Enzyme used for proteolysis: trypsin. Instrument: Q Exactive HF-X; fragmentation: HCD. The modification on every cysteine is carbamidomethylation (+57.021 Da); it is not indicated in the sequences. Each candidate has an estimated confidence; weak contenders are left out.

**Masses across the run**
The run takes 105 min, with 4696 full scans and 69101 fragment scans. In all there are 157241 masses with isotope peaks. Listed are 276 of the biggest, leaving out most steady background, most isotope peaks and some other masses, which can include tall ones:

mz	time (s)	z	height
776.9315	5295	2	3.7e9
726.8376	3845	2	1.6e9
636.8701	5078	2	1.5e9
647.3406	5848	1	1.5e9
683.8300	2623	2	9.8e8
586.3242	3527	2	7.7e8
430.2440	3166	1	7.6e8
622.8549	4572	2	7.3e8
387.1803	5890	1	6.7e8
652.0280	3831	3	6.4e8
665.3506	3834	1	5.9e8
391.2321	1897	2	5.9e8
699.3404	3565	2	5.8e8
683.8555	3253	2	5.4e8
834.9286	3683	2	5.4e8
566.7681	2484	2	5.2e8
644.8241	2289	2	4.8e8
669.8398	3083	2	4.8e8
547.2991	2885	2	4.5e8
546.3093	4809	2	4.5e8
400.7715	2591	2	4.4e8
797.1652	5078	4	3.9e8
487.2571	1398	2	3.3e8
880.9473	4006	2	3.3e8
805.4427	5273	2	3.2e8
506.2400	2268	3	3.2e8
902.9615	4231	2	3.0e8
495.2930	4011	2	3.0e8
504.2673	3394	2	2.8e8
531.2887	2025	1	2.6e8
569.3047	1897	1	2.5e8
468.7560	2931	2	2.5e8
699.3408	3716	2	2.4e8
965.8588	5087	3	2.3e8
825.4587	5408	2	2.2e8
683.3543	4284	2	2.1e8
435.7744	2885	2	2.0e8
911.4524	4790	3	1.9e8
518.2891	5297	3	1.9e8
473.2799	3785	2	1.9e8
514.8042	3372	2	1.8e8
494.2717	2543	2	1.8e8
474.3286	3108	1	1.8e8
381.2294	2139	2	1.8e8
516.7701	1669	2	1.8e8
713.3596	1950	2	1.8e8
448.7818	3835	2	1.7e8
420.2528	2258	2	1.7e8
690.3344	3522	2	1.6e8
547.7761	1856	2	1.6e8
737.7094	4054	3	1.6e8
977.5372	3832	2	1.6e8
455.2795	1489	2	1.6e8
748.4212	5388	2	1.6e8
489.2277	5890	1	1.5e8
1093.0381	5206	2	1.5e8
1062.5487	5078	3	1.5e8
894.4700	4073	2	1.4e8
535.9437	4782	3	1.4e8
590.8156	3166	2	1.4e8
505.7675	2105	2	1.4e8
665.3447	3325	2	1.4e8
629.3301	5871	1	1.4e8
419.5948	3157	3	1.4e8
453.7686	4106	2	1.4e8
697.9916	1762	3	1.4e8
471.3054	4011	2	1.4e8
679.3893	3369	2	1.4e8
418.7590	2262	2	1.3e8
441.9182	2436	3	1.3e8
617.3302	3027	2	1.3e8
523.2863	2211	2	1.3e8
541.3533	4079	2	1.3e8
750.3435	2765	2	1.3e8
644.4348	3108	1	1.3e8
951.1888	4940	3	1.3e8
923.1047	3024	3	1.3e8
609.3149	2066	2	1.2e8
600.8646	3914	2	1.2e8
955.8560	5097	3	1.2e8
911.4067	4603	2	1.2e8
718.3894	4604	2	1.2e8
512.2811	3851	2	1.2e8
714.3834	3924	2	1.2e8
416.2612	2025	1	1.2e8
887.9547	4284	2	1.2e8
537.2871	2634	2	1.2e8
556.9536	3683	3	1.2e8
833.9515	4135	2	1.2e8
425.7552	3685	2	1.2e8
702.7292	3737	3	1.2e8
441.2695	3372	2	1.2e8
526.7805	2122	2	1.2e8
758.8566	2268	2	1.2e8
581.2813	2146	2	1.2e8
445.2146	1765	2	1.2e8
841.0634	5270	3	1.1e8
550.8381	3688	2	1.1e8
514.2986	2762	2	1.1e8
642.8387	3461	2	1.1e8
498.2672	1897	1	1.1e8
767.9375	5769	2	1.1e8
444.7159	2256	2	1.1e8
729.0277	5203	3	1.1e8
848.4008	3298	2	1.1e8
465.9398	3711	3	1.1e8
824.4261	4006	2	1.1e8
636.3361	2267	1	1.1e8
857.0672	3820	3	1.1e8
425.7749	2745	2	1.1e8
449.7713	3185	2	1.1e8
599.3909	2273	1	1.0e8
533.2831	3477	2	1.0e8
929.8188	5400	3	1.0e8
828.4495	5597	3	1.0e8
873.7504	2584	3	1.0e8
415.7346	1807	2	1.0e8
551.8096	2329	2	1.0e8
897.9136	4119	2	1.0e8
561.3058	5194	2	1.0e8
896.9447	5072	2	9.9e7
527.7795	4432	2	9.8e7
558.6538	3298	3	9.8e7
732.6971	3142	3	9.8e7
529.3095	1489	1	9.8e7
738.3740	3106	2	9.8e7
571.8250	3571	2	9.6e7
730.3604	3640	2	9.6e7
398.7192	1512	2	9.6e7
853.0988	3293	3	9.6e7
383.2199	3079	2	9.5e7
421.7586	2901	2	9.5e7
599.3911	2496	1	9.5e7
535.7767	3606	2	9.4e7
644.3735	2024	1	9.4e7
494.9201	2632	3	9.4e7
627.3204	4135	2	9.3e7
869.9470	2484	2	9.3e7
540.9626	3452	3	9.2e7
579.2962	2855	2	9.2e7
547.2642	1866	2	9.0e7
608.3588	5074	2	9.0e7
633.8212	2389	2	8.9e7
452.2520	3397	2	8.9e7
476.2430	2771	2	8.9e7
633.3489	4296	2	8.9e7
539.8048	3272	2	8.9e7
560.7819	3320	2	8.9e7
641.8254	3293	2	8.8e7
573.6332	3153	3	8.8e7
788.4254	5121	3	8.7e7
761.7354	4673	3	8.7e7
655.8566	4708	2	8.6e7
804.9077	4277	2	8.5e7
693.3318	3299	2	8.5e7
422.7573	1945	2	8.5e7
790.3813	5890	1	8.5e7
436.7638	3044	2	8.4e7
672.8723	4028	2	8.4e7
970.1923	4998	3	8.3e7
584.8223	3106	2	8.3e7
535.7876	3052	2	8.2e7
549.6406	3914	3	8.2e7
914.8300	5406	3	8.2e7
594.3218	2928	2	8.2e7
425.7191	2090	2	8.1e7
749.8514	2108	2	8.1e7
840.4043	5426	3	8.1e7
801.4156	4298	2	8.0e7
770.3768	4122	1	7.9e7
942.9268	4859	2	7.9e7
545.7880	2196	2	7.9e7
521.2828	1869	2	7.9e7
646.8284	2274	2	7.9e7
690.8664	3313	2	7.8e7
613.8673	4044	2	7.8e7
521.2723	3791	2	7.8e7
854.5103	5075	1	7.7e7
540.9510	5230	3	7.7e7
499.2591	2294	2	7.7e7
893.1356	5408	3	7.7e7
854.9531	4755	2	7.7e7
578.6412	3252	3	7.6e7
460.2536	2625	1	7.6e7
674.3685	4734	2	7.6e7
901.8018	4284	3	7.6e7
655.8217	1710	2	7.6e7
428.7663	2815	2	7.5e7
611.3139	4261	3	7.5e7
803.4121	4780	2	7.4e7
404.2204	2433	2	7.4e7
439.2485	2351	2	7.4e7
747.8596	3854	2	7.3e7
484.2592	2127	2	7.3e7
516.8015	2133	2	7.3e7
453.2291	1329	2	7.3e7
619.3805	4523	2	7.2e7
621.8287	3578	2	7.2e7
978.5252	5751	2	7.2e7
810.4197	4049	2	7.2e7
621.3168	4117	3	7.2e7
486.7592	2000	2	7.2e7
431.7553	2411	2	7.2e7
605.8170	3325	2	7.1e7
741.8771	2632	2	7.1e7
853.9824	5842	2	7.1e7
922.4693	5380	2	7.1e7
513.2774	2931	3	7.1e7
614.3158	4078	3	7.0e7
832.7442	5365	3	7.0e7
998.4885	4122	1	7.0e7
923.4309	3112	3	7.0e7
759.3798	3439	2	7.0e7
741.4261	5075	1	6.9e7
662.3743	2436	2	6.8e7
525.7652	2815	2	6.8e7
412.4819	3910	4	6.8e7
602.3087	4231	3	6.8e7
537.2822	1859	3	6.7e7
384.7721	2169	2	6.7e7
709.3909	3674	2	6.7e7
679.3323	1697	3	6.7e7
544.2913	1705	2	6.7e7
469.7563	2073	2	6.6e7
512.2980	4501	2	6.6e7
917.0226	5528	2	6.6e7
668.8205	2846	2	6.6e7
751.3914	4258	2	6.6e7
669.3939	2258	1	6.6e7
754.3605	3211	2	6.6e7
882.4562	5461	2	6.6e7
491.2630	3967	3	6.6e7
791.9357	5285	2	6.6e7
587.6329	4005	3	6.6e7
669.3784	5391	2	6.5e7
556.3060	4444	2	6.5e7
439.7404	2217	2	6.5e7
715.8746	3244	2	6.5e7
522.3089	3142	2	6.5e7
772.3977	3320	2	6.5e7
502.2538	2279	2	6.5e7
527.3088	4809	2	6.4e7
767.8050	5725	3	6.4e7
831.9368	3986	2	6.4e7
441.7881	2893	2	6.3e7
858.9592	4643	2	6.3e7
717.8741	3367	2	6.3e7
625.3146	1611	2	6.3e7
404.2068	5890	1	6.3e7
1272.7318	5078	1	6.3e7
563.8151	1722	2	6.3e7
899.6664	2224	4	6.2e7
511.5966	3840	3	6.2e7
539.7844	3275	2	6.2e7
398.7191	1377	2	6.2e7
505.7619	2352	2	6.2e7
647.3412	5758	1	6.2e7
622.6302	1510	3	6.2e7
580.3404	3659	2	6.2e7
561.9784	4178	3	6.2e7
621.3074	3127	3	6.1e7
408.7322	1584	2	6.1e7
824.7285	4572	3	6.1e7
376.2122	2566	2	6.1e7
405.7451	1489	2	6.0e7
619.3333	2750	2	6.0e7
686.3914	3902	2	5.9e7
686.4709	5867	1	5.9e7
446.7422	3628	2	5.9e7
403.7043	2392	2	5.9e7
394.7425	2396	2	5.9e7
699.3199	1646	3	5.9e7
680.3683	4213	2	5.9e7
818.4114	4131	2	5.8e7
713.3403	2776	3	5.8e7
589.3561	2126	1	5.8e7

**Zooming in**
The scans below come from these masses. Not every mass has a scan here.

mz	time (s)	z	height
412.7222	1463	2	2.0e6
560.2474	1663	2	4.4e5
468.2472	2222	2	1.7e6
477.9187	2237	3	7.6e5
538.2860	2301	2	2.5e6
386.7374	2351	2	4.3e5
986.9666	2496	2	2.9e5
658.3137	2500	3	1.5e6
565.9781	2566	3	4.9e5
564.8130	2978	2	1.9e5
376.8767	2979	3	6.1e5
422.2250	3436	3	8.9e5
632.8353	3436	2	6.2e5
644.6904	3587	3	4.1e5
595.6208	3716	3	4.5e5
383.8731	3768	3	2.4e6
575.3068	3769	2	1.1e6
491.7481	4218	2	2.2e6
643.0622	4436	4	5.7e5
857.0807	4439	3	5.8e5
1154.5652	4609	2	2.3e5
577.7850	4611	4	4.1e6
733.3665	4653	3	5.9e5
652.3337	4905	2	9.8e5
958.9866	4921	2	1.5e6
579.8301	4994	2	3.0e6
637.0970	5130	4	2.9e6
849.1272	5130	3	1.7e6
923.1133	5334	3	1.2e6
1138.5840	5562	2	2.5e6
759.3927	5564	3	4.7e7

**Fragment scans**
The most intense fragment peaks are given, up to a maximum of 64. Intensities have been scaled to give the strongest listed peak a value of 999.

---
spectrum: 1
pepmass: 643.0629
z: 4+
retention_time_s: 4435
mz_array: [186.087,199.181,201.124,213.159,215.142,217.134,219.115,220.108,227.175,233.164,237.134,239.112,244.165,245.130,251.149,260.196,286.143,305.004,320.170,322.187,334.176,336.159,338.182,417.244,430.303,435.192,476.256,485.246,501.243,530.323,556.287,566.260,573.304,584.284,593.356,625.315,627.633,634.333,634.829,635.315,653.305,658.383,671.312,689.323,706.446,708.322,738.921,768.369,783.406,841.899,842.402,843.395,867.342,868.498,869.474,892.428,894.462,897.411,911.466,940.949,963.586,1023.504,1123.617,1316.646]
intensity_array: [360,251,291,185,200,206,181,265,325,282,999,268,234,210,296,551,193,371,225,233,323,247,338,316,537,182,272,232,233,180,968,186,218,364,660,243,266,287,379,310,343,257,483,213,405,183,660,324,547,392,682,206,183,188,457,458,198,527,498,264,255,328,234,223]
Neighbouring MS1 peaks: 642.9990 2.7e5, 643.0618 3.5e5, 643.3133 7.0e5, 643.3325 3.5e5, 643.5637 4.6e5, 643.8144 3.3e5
Interpretation: VHTYTSPTFCDHCGSLLYGLIK, probability 0.99
Peak labels: {"237.134": "b2", "260.196": "y2", "320.170": "b3-H2O", "334.176": "int(LYG)", "336.159": "b6-H2O^2", "338.182": "b3", "430.303": "y4", "501.243": "b4", "584.284": "b5-H2O", "593.356": "y5", "627.633": "y16^3", "671.312": "b6-H2O", "689.323": "b6", "706.446": "y6", "768.369": "y13^2", "841.899": "y14^2", "842.402": "y14^2+i", "892.428": "y15^2", "940.949": "y16^2", "963.586": "y9", "1123.617": "y10"}

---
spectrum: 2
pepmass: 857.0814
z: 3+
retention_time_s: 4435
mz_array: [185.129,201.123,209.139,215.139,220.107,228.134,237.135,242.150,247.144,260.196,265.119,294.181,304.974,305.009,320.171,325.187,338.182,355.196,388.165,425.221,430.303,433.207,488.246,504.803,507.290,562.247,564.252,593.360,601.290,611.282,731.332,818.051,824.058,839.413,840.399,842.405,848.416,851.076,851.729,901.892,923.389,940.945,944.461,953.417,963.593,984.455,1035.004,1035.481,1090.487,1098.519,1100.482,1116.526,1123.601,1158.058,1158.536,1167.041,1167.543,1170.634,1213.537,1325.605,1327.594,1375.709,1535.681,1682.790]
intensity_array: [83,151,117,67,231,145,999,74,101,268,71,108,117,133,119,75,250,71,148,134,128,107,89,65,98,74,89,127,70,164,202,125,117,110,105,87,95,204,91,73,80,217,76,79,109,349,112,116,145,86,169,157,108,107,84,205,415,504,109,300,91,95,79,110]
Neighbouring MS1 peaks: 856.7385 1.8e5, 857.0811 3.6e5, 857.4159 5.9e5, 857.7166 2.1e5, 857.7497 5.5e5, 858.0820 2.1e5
The same neutral mass as scan 1, at another charge and at about the same time. Recurring here: that scan's b2, b3, y2, y4, y5, y9, y10 and y16^2.
Interpretation: VHTYTSPTFCDHCGSLLYGLIK, probability 0.99
Peak labels: {"201.123": "int(SL)", "209.139": "a2", "237.135": "b2", "260.196": "y2", "265.119": "int(TY)", "320.171": "b3-H2O", "338.182": "b3", "430.303": "y4", "433.207": "int(SPTF)", "593.360": "y5", "824.058": "y21^3", "851.076": "prec-H2O^3", "923.389": "b16-H2O^2", "940.945": "y16^2", "963.593": "y9", "984.455": "y17^2", "1035.004": "y18^2", "1116.526": "y19^2", "1123.601": "y10", "1158.058": "y20-H2O^2", "1158.536": "y20-NH3^2", "1167.041": "y20^2", "1167.543": "y20^2+i", "1375.709": "y12", "1682.790": "y14"}

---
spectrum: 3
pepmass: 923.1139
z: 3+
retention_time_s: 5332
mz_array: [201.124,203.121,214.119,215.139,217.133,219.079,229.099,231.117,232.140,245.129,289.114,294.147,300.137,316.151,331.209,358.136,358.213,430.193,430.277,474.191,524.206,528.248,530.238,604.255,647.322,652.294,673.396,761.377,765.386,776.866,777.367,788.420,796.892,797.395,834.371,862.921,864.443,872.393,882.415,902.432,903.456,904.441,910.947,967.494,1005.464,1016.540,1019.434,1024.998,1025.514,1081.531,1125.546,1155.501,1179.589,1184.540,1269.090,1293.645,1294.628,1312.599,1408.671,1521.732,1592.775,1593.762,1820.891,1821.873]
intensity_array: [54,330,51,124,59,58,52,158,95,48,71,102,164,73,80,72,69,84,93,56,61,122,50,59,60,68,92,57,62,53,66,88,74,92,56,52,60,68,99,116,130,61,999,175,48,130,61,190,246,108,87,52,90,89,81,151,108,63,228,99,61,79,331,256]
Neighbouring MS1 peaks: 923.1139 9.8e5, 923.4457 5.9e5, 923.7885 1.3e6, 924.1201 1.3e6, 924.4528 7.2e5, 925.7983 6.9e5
Interpretation: not identified

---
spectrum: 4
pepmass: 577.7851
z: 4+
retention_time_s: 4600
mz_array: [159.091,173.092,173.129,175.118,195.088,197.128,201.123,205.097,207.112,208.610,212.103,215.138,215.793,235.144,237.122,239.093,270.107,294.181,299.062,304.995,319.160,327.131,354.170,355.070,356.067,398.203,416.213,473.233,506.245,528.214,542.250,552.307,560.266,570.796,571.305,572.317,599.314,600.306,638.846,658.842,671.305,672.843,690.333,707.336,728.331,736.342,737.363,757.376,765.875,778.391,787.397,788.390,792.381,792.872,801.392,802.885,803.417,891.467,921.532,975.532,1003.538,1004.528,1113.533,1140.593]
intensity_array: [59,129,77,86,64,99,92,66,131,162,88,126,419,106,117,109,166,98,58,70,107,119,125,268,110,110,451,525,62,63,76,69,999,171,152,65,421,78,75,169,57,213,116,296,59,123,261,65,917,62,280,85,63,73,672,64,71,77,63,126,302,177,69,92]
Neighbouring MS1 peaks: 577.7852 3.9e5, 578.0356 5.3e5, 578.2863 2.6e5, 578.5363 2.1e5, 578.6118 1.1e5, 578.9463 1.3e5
Interpretation: WRYPSLSIHGFEGAFSGPGDK, probability 0.99
Peak labels: {"159.091": "imm(W)", "173.129": "int(SL-CO)", "195.088": "int(HG)", "201.123": "int(SL)", "205.097": "int(GF)", "208.610": "y4^2", "212.103": "int(GPG)", "237.122": "y5^2", "270.107": "int(PGD)", "319.160": "y3", "327.131": "int(GPGD)", "354.170": "y7^2", "398.203": "y4-H2O", "416.213": "y4", "473.233": "y5", "506.245": "b3", "542.250": "y6-H2O", "560.266": "y6", "570.796": "b9^2", "599.314": "b10^2", "672.843": "b11^2", "690.333": "b5", "707.336": "y7", "737.363": "b12^2", "765.875": "b13^2", "792.381": "b14-H2O^2", "792.872": "b14-NH3^2", "801.392": "b14^2", "803.417": "b6", "975.532": "a8", "1003.538": "b8", "1140.593": "b9"}

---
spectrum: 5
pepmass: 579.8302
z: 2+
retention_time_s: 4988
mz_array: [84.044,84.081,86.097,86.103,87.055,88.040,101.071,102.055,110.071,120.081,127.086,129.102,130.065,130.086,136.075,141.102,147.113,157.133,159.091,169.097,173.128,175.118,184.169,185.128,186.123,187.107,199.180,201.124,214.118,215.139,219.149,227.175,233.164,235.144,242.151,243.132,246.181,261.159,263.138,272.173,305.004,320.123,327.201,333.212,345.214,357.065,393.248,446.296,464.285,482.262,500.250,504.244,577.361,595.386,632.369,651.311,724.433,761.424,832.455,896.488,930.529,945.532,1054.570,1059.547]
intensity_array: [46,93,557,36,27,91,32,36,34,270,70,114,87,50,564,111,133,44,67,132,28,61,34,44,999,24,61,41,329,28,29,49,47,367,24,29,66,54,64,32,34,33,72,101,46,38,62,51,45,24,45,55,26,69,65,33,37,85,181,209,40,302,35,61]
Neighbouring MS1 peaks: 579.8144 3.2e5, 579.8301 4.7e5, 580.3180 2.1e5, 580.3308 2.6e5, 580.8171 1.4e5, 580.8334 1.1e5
Interpretation: NVLAEWLSVK, probability 0.99
Peak labels: {"84.044": "imm(E-H2O)", "84.081": "imm(K-NH3)", "86.097": "imm(L/I)", "87.055": "a1", "102.055": "imm(E)", "129.102": "y1-H2O", "130.086": "y1-NH3", "147.113": "y1", "157.133": "int(LA-CO)", "159.091": "imm(W)", "169.097": "int(SV-H2O)", "173.128": "int(LS-CO)", "185.128": "int(LA)", "186.123": "a2", "187.107": "int(SV)", "201.124": "int(LS)", "214.118": "b2", "246.181": "y2", "327.201": "b3", "333.212": "y3", "446.296": "y4", "500.250": "int(LAEW)", "632.369": "y5", "761.424": "y6", "832.455": "y7", "945.532": "y8"}

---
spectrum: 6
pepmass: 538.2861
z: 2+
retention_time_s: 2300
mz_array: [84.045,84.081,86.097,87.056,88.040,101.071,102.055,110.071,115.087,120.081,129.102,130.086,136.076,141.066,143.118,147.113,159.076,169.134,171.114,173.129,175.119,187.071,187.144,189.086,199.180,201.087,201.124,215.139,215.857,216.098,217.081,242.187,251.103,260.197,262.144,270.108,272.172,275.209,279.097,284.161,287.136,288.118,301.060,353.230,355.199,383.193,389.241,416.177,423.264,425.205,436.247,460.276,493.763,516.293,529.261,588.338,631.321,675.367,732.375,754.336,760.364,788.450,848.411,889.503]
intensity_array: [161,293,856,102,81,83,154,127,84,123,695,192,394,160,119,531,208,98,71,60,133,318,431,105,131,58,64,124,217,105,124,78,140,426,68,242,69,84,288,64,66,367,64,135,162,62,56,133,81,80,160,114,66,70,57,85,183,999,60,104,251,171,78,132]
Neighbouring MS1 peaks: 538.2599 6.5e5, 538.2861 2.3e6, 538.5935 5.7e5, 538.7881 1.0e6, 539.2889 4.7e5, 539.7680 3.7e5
Interpretation: ADTISQAELK, probability 0.99
Peak labels: {"84.045": "imm(E-H2O)", "84.081": "imm(K-NH3)", "86.097": "imm(L/I)", "88.040": "imm(D)", "101.071": "imm(Q)", "102.055": "imm(E)", "129.102": "y1-H2O", "130.086": "y1-NH3", "147.113": "y1", "159.076": "a2", "173.129": "int(IS-CO)", "187.071": "b2", "187.144": "int(TI-CO)", "189.086": "int(DT-CO)", "201.087": "int(AE)", "201.124": "int(IS)", "215.139": "int(TI)", "216.098": "int(SQ)", "217.081": "int(DT)", "242.187": "y2-H2O", "260.197": "y2", "270.108": "b3-H2O", "287.136": "int(SQA)", "288.118": "b3", "383.193": "b4-H2O", "389.241": "y3", "416.177": "int(SQAE)", "436.247": "y8-H2O^2", "460.276": "y4", "493.763": "y9-H2O^2", "588.338": "y5", "675.367": "y6", "788.450": "y7", "889.503": "y8"}

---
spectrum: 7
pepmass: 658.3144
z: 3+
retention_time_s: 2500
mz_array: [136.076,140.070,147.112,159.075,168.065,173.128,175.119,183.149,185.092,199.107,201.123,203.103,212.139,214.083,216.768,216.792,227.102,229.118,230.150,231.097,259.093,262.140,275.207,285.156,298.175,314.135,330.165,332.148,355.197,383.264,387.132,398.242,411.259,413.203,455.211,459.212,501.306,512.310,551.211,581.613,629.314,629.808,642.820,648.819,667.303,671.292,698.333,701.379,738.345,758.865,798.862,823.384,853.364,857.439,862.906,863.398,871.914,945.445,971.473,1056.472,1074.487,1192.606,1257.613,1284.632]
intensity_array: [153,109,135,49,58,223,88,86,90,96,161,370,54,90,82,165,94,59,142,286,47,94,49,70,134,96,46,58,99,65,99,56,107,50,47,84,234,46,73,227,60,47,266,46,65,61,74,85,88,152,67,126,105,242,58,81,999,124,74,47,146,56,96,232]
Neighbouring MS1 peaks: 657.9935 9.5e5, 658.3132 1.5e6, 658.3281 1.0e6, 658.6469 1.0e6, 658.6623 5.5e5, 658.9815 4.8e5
Interpretation: TETVEEPIEDEAEPEKK, probability 0.99
Peak labels: {"147.112": "y1", "173.128": "int(TV-CO)", "199.107": "int(EP-CO)", "201.123": "int(TV)", "203.103": "a2", "227.102": "int(EP)", "229.118": "int(VE)", "231.097": "b2", "259.093": "int(EE)", "275.207": "y2", "314.135": "b3-H2O", "330.165": "int(ETV)", "332.148": "b3", "355.197": "int(PEK)", "413.203": "b4-H2O", "455.211": "int(VEEP)", "501.306": "y4", "581.613": "y15^3", "642.820": "y11^2", "671.292": "b6-H2O", "698.333": "y12-H2O^2", "701.379": "y6", "862.906": "y15-H2O^2", "863.398": "y15-NH3^2", "871.914": "y15^2", "945.445": "y8", "1056.472": "y9-H2O", "1074.487": "y9", "1284.632": "y11"}

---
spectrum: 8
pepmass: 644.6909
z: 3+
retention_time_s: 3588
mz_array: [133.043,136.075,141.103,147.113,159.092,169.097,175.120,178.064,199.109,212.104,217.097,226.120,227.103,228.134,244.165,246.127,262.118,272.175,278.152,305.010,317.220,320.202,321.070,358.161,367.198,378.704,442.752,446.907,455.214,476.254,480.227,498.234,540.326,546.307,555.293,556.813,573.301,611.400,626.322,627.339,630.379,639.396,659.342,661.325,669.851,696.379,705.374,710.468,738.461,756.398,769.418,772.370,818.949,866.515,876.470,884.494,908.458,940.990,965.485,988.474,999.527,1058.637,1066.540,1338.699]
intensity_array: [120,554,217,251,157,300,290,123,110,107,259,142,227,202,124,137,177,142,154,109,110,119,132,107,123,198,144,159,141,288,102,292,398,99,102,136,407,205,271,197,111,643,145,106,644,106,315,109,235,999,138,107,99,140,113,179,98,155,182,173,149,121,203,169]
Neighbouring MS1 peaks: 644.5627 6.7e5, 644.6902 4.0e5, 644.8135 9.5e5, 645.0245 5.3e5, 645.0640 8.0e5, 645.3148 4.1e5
Interpretation: RQGVVVVQTGDYDVVAVK, probability 0.99
Peak labels: {"136.075": "imm(Y)", "147.113": "y1", "317.220": "y3", "320.202": "b6^2", "540.326": "b5", "611.400": "a6", "630.379": "y6", "639.396": "b6", "710.468": "a7", "738.461": "b7", "866.515": "b8", "908.458": "y8", "965.485": "y9", "1066.540": "y10"}

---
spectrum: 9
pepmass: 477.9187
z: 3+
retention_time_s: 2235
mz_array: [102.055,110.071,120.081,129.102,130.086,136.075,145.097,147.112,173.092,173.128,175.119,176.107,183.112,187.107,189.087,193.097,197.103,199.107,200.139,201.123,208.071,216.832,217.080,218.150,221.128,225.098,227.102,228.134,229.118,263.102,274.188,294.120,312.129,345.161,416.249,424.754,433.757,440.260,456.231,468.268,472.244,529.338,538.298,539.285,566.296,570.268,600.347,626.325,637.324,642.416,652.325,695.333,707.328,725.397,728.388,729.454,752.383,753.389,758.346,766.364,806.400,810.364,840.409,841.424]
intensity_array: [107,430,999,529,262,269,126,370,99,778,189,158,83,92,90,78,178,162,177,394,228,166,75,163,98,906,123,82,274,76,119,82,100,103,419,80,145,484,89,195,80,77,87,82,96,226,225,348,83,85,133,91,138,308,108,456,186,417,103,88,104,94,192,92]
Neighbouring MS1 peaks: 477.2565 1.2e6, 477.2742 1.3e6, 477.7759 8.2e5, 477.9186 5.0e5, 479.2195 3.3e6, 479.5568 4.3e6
Interpretation: unknown

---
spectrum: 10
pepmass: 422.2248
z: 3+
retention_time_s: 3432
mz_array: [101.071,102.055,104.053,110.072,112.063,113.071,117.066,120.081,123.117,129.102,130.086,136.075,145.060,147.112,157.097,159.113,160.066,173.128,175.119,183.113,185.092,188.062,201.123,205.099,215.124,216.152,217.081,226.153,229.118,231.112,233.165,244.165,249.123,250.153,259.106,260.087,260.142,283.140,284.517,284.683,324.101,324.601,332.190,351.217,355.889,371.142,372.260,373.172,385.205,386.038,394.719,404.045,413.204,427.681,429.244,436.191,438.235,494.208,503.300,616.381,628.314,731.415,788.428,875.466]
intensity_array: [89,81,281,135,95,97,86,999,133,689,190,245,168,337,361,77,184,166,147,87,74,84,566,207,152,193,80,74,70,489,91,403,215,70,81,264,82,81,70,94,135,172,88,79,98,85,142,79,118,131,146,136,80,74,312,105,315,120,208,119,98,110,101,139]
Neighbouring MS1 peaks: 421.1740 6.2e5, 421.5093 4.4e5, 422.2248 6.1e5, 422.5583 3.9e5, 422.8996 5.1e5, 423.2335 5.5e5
Interpretation: EFLSGDLMKPK, probability 0.99
Peak labels: {"102.055": "a1", "104.053": "imm(M)", "120.081": "imm(F)", "129.102": "y1-H2O", "130.086": "y1-NH3", "147.112": "y1", "226.153": "y2-H2O", "244.165": "y2", "249.123": "a2", "259.106": "b2-H2O", "260.087": "int(SGD)", "372.260": "y3", "373.172": "int(LSGD)", "394.719": "y7^2", "438.235": "y8^2", "503.300": "y4", "616.381": "y5", "731.415": "y6", "788.428": "y7", "875.466": "y8"}

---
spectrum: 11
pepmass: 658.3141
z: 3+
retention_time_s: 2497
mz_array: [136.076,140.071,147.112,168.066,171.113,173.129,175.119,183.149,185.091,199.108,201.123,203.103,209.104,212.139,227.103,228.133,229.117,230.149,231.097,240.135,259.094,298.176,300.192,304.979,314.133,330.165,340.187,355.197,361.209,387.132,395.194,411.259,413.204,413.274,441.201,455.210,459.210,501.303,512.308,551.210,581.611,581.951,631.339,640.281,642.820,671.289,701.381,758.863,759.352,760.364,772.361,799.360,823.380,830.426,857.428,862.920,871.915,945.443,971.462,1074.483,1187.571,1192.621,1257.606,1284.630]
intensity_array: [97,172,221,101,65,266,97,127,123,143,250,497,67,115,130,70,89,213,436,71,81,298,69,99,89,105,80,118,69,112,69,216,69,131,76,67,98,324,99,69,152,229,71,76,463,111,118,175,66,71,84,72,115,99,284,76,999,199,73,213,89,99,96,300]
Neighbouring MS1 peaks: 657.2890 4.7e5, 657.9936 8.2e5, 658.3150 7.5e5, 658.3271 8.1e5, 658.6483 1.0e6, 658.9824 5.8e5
Same precursor as scan 7 and at about the same time. The peaks in common include scan 7's y4, y6, y8, y9, y11, y11^2, y15^2 and y15^3.
Interpretation: TETVEEPIEDEAEPEKK, probability 0.99
Peak labels: {"147.112": "y1", "173.129": "int(TV-CO)", "199.108": "int(EP-CO)", "201.123": "int(TV)", "203.103": "a2", "227.103": "int(EP)", "229.117": "int(VE)", "231.097": "b2", "259.094": "int(EE)", "314.133": "b3-H2O", "330.165": "int(ETV)", "340.187": "int(EPI)", "355.197": "int(PEK)", "413.204": "b4-H2O", "455.210": "int(VEEP)", "459.210": "int(ETVE)", "501.303": "y4", "581.611": "y15^3", "642.820": "y11^2", "671.289": "b6-H2O", "701.381": "y6", "830.426": "y7", "862.920": "y15-H2O^2", "871.915": "y15^2", "945.443": "y8", "1074.483": "y9", "1187.571": "y10", "1284.630": "y11"}

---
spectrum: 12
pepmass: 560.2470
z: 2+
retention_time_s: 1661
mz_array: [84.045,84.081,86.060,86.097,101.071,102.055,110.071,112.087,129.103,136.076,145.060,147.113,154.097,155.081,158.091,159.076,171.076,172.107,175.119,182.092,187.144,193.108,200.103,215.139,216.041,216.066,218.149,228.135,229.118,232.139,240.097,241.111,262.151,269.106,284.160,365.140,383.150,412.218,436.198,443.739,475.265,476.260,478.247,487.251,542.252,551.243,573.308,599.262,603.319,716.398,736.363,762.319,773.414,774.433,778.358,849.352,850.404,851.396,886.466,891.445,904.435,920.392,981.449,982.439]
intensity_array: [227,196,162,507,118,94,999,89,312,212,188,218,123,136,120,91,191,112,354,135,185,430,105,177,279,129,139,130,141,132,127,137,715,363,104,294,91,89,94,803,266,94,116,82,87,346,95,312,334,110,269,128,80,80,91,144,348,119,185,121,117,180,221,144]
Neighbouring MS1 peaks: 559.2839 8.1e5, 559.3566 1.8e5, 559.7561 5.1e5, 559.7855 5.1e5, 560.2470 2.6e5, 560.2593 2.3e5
Interpretation: QAASYYCTR, probability 0.90
Peak labels: {"84.045": "imm(Q-NH3)", "101.071": "a1", "112.087": "imm(R-NH3)", "136.076": "imm(Y)", "158.091": "y1-NH3", "172.107": "a2", "175.119": "y1", "182.092": "b2-H2O", "200.103": "b2", "436.198": "y3", "551.243": "prec-H2O^2", "599.262": "y4", "762.319": "y5", "849.352": "y6", "920.392": "y7"}

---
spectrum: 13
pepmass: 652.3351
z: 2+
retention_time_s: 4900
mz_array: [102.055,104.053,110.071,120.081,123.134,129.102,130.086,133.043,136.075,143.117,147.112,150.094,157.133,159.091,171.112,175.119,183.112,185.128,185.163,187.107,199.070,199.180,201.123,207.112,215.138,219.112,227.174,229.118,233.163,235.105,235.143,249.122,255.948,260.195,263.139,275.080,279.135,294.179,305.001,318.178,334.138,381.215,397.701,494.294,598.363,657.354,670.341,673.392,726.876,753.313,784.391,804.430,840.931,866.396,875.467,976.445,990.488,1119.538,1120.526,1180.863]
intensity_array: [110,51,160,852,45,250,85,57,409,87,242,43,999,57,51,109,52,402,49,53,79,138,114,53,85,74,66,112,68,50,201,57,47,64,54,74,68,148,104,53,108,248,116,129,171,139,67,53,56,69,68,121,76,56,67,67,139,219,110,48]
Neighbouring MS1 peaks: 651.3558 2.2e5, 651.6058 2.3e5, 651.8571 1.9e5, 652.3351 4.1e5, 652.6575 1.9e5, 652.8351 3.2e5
Interpretation: ALEDAFYLSFK, probability 0.99
Peak labels: {"102.055": "imm(E)", "120.081": "imm(F)", "129.102": "y1-H2O", "130.086": "y1-NH3", "136.075": "imm(Y)", "147.112": "y1", "157.133": "a2", "183.112": "int(LS-H2O)", "185.128": "b2", "201.123": "int(LS)", "207.112": "int(SF-CO)", "219.112": "int(AF)", "235.105": "int(SF)", "294.179": "y2", "334.138": "int(DAF)", "381.215": "y3", "494.294": "y4", "657.354": "y5", "804.430": "y6", "875.467": "y7", "990.488": "y8", "1119.538": "y9"}

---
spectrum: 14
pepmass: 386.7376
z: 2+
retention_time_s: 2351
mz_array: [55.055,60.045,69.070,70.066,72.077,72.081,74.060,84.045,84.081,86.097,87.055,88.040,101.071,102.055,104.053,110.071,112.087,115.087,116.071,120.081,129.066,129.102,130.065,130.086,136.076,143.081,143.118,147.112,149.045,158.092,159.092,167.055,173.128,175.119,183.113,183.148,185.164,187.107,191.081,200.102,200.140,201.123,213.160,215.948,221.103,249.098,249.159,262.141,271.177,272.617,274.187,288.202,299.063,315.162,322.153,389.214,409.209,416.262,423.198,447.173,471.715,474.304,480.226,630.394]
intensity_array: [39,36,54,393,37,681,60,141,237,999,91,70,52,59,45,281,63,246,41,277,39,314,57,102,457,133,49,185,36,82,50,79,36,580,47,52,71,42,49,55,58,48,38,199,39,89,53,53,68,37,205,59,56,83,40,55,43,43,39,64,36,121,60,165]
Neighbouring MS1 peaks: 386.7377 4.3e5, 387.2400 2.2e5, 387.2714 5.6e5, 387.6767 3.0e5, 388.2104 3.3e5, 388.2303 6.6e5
Interpretation: unidentified

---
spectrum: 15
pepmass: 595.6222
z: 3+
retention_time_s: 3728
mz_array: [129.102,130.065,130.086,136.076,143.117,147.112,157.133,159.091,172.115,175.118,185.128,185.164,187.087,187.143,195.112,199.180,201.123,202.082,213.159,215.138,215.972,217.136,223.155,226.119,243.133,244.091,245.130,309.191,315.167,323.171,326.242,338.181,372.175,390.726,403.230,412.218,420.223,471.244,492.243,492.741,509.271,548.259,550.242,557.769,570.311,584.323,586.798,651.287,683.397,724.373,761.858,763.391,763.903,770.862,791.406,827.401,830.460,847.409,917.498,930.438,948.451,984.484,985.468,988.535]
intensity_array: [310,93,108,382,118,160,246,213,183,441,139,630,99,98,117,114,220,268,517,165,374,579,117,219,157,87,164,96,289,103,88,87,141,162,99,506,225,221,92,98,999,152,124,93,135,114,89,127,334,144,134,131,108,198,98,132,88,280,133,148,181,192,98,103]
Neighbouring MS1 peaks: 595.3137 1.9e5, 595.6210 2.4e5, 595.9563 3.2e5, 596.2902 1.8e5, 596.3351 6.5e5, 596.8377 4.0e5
Interpretation: unassigned

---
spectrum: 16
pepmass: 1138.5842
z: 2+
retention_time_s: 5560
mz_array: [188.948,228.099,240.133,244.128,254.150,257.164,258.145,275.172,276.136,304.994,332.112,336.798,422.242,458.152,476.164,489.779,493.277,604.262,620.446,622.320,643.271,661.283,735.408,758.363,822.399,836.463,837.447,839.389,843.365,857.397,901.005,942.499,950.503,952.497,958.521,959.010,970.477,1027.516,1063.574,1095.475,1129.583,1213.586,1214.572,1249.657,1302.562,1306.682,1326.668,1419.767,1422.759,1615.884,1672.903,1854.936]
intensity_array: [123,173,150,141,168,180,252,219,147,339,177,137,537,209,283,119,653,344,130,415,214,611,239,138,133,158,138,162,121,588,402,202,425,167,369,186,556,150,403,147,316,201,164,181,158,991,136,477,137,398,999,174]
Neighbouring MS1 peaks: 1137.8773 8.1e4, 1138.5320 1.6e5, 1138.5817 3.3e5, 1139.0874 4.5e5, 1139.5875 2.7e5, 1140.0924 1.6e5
Interpretation: no reliable match

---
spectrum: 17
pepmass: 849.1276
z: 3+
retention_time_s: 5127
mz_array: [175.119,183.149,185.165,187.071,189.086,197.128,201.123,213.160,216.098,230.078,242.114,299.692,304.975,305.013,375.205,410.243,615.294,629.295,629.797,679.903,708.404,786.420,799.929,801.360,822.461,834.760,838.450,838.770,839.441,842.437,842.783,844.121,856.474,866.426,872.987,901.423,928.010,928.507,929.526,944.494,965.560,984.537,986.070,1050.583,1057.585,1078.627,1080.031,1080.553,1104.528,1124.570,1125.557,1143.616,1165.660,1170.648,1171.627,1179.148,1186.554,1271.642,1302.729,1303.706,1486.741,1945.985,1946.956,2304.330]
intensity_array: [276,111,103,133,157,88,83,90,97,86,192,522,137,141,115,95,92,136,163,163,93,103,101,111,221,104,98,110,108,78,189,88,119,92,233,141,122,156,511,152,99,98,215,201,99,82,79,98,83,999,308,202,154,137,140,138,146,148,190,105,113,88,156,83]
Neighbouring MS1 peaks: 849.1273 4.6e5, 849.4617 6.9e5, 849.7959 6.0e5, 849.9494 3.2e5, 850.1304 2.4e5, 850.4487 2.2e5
Interpretation: TSAGEEIITLDIHSINHLQNVLK, probability 0.99
Peak labels: {"189.086": "b2", "216.098": "int(SAG)", "242.114": "b3-H2O", "708.404": "y12^2", "822.461": "y14^2", "872.987": "y15^2", "929.526": "y16^2", "965.560": "y8", "986.070": "y17^2", "1050.583": "y18^2", "1078.627": "y9", "1143.616": "y20^2", "1165.660": "y10", "1170.648": "y21-NH3^2", "1179.148": "y21^2", "1302.729": "y11"}

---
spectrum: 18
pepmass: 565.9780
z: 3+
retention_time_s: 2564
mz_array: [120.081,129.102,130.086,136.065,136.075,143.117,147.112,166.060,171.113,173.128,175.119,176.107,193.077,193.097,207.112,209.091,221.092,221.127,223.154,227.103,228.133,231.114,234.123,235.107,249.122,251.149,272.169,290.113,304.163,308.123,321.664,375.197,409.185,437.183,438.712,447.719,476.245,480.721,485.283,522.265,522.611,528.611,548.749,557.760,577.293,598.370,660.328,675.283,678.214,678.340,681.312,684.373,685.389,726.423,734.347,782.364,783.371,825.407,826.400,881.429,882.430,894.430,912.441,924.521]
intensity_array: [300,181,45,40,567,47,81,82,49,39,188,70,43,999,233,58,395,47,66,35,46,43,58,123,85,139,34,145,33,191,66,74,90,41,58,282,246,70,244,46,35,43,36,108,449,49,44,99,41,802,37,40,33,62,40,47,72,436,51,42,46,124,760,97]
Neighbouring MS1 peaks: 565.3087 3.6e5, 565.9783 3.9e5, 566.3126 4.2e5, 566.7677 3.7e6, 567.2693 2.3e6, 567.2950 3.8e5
Interpretation: LHTYKEPTQIPNVR, probability 0.80
Peak labels: {"136.075": "imm(Y)", "175.119": "y1", "223.154": "a2", "251.149": "b2", "485.283": "y4", "598.370": "y5", "726.423": "y6", "924.521": "y8"}
Probable second peptide in the scan: GYSFTTTAER (2+), giving b2 221.092, y2 304.163, b3 308.123, y3 375.197, y4 476.245, y5 577.293, y6 678.340, y7 825.407, y8 912.441

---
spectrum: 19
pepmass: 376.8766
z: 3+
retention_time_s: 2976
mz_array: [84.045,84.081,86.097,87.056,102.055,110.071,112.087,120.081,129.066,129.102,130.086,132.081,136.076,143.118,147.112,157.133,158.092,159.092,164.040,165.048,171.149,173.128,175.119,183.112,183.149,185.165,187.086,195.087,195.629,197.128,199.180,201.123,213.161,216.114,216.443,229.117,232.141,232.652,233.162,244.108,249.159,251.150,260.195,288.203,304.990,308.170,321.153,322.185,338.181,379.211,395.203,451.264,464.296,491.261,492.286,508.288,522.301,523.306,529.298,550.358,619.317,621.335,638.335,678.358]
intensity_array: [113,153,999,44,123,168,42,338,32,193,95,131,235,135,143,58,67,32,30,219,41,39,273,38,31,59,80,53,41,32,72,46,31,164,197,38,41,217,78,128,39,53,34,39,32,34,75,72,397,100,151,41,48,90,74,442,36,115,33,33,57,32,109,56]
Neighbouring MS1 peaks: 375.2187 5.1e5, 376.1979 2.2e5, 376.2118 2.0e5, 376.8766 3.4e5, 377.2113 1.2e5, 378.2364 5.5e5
Interpretation: ALHGLEGIYR, probability 0.99
Peak labels: {"84.045": "imm(E-H2O)", "86.097": "imm(L/I)", "102.055": "imm(E)", "110.071": "imm(H)", "112.087": "imm(R-NH3)", "136.076": "imm(Y)", "157.133": "a2", "158.092": "y1-NH3", "175.119": "y1", "195.087": "int(HG)", "251.150": "int(LH)", "308.170": "int(LHG)", "321.153": "y2-NH3", "322.185": "b3", "338.181": "y2", "379.211": "b4", "451.264": "y3", "464.296": "a5", "491.261": "y4-NH3", "492.286": "b5", "508.288": "y4", "529.298": "y9^2", "619.317": "y5-H2O", "621.335": "b6", "678.358": "b7"}

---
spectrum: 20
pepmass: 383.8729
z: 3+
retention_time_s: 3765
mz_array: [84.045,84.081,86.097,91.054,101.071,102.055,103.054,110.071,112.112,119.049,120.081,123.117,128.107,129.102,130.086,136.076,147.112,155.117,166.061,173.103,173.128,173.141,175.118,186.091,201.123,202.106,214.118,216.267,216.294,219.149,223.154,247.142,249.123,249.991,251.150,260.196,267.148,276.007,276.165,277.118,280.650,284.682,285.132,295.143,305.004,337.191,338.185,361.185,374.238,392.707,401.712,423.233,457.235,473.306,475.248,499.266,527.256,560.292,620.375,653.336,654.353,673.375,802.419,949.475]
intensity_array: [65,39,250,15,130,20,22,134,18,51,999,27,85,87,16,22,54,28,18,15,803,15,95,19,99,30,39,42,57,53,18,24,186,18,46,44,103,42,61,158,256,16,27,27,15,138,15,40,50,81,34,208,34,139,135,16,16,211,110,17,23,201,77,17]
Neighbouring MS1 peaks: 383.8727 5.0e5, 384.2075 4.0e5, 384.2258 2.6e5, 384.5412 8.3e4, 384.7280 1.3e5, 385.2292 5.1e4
Interpretation: TVFELHFTR, probability 0.99
Peak labels: {"84.045": "imm(E-H2O)", "86.097": "imm(L/I)", "102.055": "imm(E)", "110.071": "imm(H)", "120.081": "imm(F)", "173.128": "a2", "175.118": "y1", "201.123": "b2", "219.149": "int(VF-CO)", "223.154": "int(LH-CO)", "247.142": "int(VF)", "249.123": "int(FT)", "251.150": "int(LH)", "276.165": "y2", "277.118": "int(FE)", "280.650": "y4^2", "285.132": "int(HF)", "337.191": "y5^2", "392.707": "y6-H2O^2", "401.712": "y6^2", "423.233": "y3", "475.248": "y7^2", "499.266": "int(LHFT)", "527.256": "int(FELH)", "560.292": "y4", "673.375": "y5", "802.419": "y6"}

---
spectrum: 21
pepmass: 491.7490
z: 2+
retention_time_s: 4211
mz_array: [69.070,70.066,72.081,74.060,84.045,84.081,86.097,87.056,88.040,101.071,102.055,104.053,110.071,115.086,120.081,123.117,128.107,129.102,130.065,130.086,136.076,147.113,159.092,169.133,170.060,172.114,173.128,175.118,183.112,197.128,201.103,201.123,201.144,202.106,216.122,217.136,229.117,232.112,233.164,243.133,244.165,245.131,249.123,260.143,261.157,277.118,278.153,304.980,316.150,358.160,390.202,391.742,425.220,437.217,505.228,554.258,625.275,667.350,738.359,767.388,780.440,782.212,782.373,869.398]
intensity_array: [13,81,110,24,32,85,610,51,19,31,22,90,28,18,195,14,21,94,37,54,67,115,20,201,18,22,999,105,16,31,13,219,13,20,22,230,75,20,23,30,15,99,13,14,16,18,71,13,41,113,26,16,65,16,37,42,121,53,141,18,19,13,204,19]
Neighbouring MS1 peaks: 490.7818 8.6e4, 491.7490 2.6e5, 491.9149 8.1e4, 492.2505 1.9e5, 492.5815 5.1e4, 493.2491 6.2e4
Interpretation: SLDLEFMK, probability 0.99
Peak labels: {"84.045": "imm(E-H2O)", "84.081": "imm(K-NH3)", "86.097": "imm(L/I)", "88.040": "imm(D)", "102.055": "imm(E)", "104.053": "imm(M)", "120.081": "imm(F)", "129.102": "y1-H2O", "130.086": "y1-NH3", "147.113": "y1", "173.128": "a2", "183.112": "b2-H2O", "201.123": "b2", "229.117": "int(LD)", "243.133": "int(LE)", "249.123": "int(EF-CO)", "260.143": "y2-H2O", "277.118": "int(EF)", "278.153": "y2", "316.150": "b3", "358.160": "int(DLE)", "390.202": "int(LEF)", "425.220": "y3", "505.228": "int(DLEF)", "554.258": "y4", "667.350": "y5", "782.373": "y6"}

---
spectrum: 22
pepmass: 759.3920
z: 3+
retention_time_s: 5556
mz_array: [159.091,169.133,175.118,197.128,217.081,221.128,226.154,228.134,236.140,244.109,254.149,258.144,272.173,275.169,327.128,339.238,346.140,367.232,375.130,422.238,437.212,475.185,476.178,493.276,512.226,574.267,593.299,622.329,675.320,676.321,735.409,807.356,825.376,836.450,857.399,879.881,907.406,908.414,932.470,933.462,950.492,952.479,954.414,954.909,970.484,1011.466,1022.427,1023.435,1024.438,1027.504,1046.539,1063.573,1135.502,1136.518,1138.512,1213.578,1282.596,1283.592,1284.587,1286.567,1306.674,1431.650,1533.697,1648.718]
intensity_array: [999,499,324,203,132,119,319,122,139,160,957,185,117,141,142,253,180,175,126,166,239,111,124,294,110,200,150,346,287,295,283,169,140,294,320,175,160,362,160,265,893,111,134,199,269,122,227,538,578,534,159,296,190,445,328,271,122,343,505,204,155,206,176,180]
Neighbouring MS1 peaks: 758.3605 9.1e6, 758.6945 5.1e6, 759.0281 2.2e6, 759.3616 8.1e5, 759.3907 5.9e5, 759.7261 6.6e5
Interpretation: unassigned

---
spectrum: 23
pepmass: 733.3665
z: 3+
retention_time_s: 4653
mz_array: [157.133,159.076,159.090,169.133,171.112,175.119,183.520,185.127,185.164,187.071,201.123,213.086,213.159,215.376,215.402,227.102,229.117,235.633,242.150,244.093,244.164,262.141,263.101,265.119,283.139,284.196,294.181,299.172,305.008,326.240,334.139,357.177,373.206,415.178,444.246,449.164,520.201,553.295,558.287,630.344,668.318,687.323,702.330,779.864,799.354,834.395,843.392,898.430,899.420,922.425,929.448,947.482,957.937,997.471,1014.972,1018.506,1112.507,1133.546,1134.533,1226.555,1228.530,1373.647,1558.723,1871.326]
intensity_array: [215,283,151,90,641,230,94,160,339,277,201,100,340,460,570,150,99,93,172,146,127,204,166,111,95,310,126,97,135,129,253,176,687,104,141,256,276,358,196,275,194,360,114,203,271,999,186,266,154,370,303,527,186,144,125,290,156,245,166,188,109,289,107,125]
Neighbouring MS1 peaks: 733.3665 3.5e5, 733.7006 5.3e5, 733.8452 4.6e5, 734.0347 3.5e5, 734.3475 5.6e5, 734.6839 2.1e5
Interpretation: AVLAGDLGQFNDVVMN[Deamidated]YKDK, probability 0.99
Peak labels: {"171.112": "b2", "242.150": "int(LAG)", "244.093": "int(AGD)", "262.141": "y2", "284.196": "b3", "299.172": "int(LGQ)", "357.177": "int(LAGD)", "373.206": "y3-NH3", "553.295": "y4", "668.318": "y5", "687.323": "y11^2", "779.864": "y13^2", "799.354": "y6", "898.430": "y7", "922.425": "y16^2", "957.937": "y17^2", "1112.507": "y9", "1226.555": "y10", "1373.647": "y11", "1558.723": "y13"}

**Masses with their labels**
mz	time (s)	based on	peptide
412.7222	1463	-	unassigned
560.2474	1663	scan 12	QAASYYCTR
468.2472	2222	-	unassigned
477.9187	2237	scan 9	unassigned
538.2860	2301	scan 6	ADTISQAELK
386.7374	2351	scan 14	unassigned
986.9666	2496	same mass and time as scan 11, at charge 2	TETVEEPIEDEAEPEKK
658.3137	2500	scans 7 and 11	TETVEEPIEDEAEPEKK
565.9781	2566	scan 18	LHTYKEPTQIPNVR (uncertain)
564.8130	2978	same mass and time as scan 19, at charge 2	ALHGLEGIYR
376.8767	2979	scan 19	ALHGLEGIYR
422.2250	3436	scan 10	EFLSGDLMKPK
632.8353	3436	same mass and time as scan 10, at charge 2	EFLSGDLMKPK
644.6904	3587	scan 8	RQGVVVVQTGDYDVVAVK
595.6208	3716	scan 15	unassigned
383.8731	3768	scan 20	TVFELHFTR
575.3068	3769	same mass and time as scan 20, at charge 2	TVFELHFTR
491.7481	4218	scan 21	SLDLEFMK
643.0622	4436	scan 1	VHTYTSPTFCDHCGSLLYGLIK
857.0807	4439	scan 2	VHTYTSPTFCDHCGSLLYGLIK
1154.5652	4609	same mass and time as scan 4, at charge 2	WRYPSLSIHGFEGAFSGPGDK
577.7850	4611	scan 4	WRYPSLSIHGFEGAFSGPGDK
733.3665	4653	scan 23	AVLAGDLGQFNDVVMN[Deamidated]YKDK
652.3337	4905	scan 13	ALEDAFYLSFK
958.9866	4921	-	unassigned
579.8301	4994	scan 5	NVLAEWLSVK
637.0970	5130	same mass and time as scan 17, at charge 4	TSAGEEIITLDIHSINHLQNVLK
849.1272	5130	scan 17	TSAGEEIITLDIHSINHLQNVLK
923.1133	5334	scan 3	unassigned
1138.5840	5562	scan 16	unassigned
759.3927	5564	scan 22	unassigned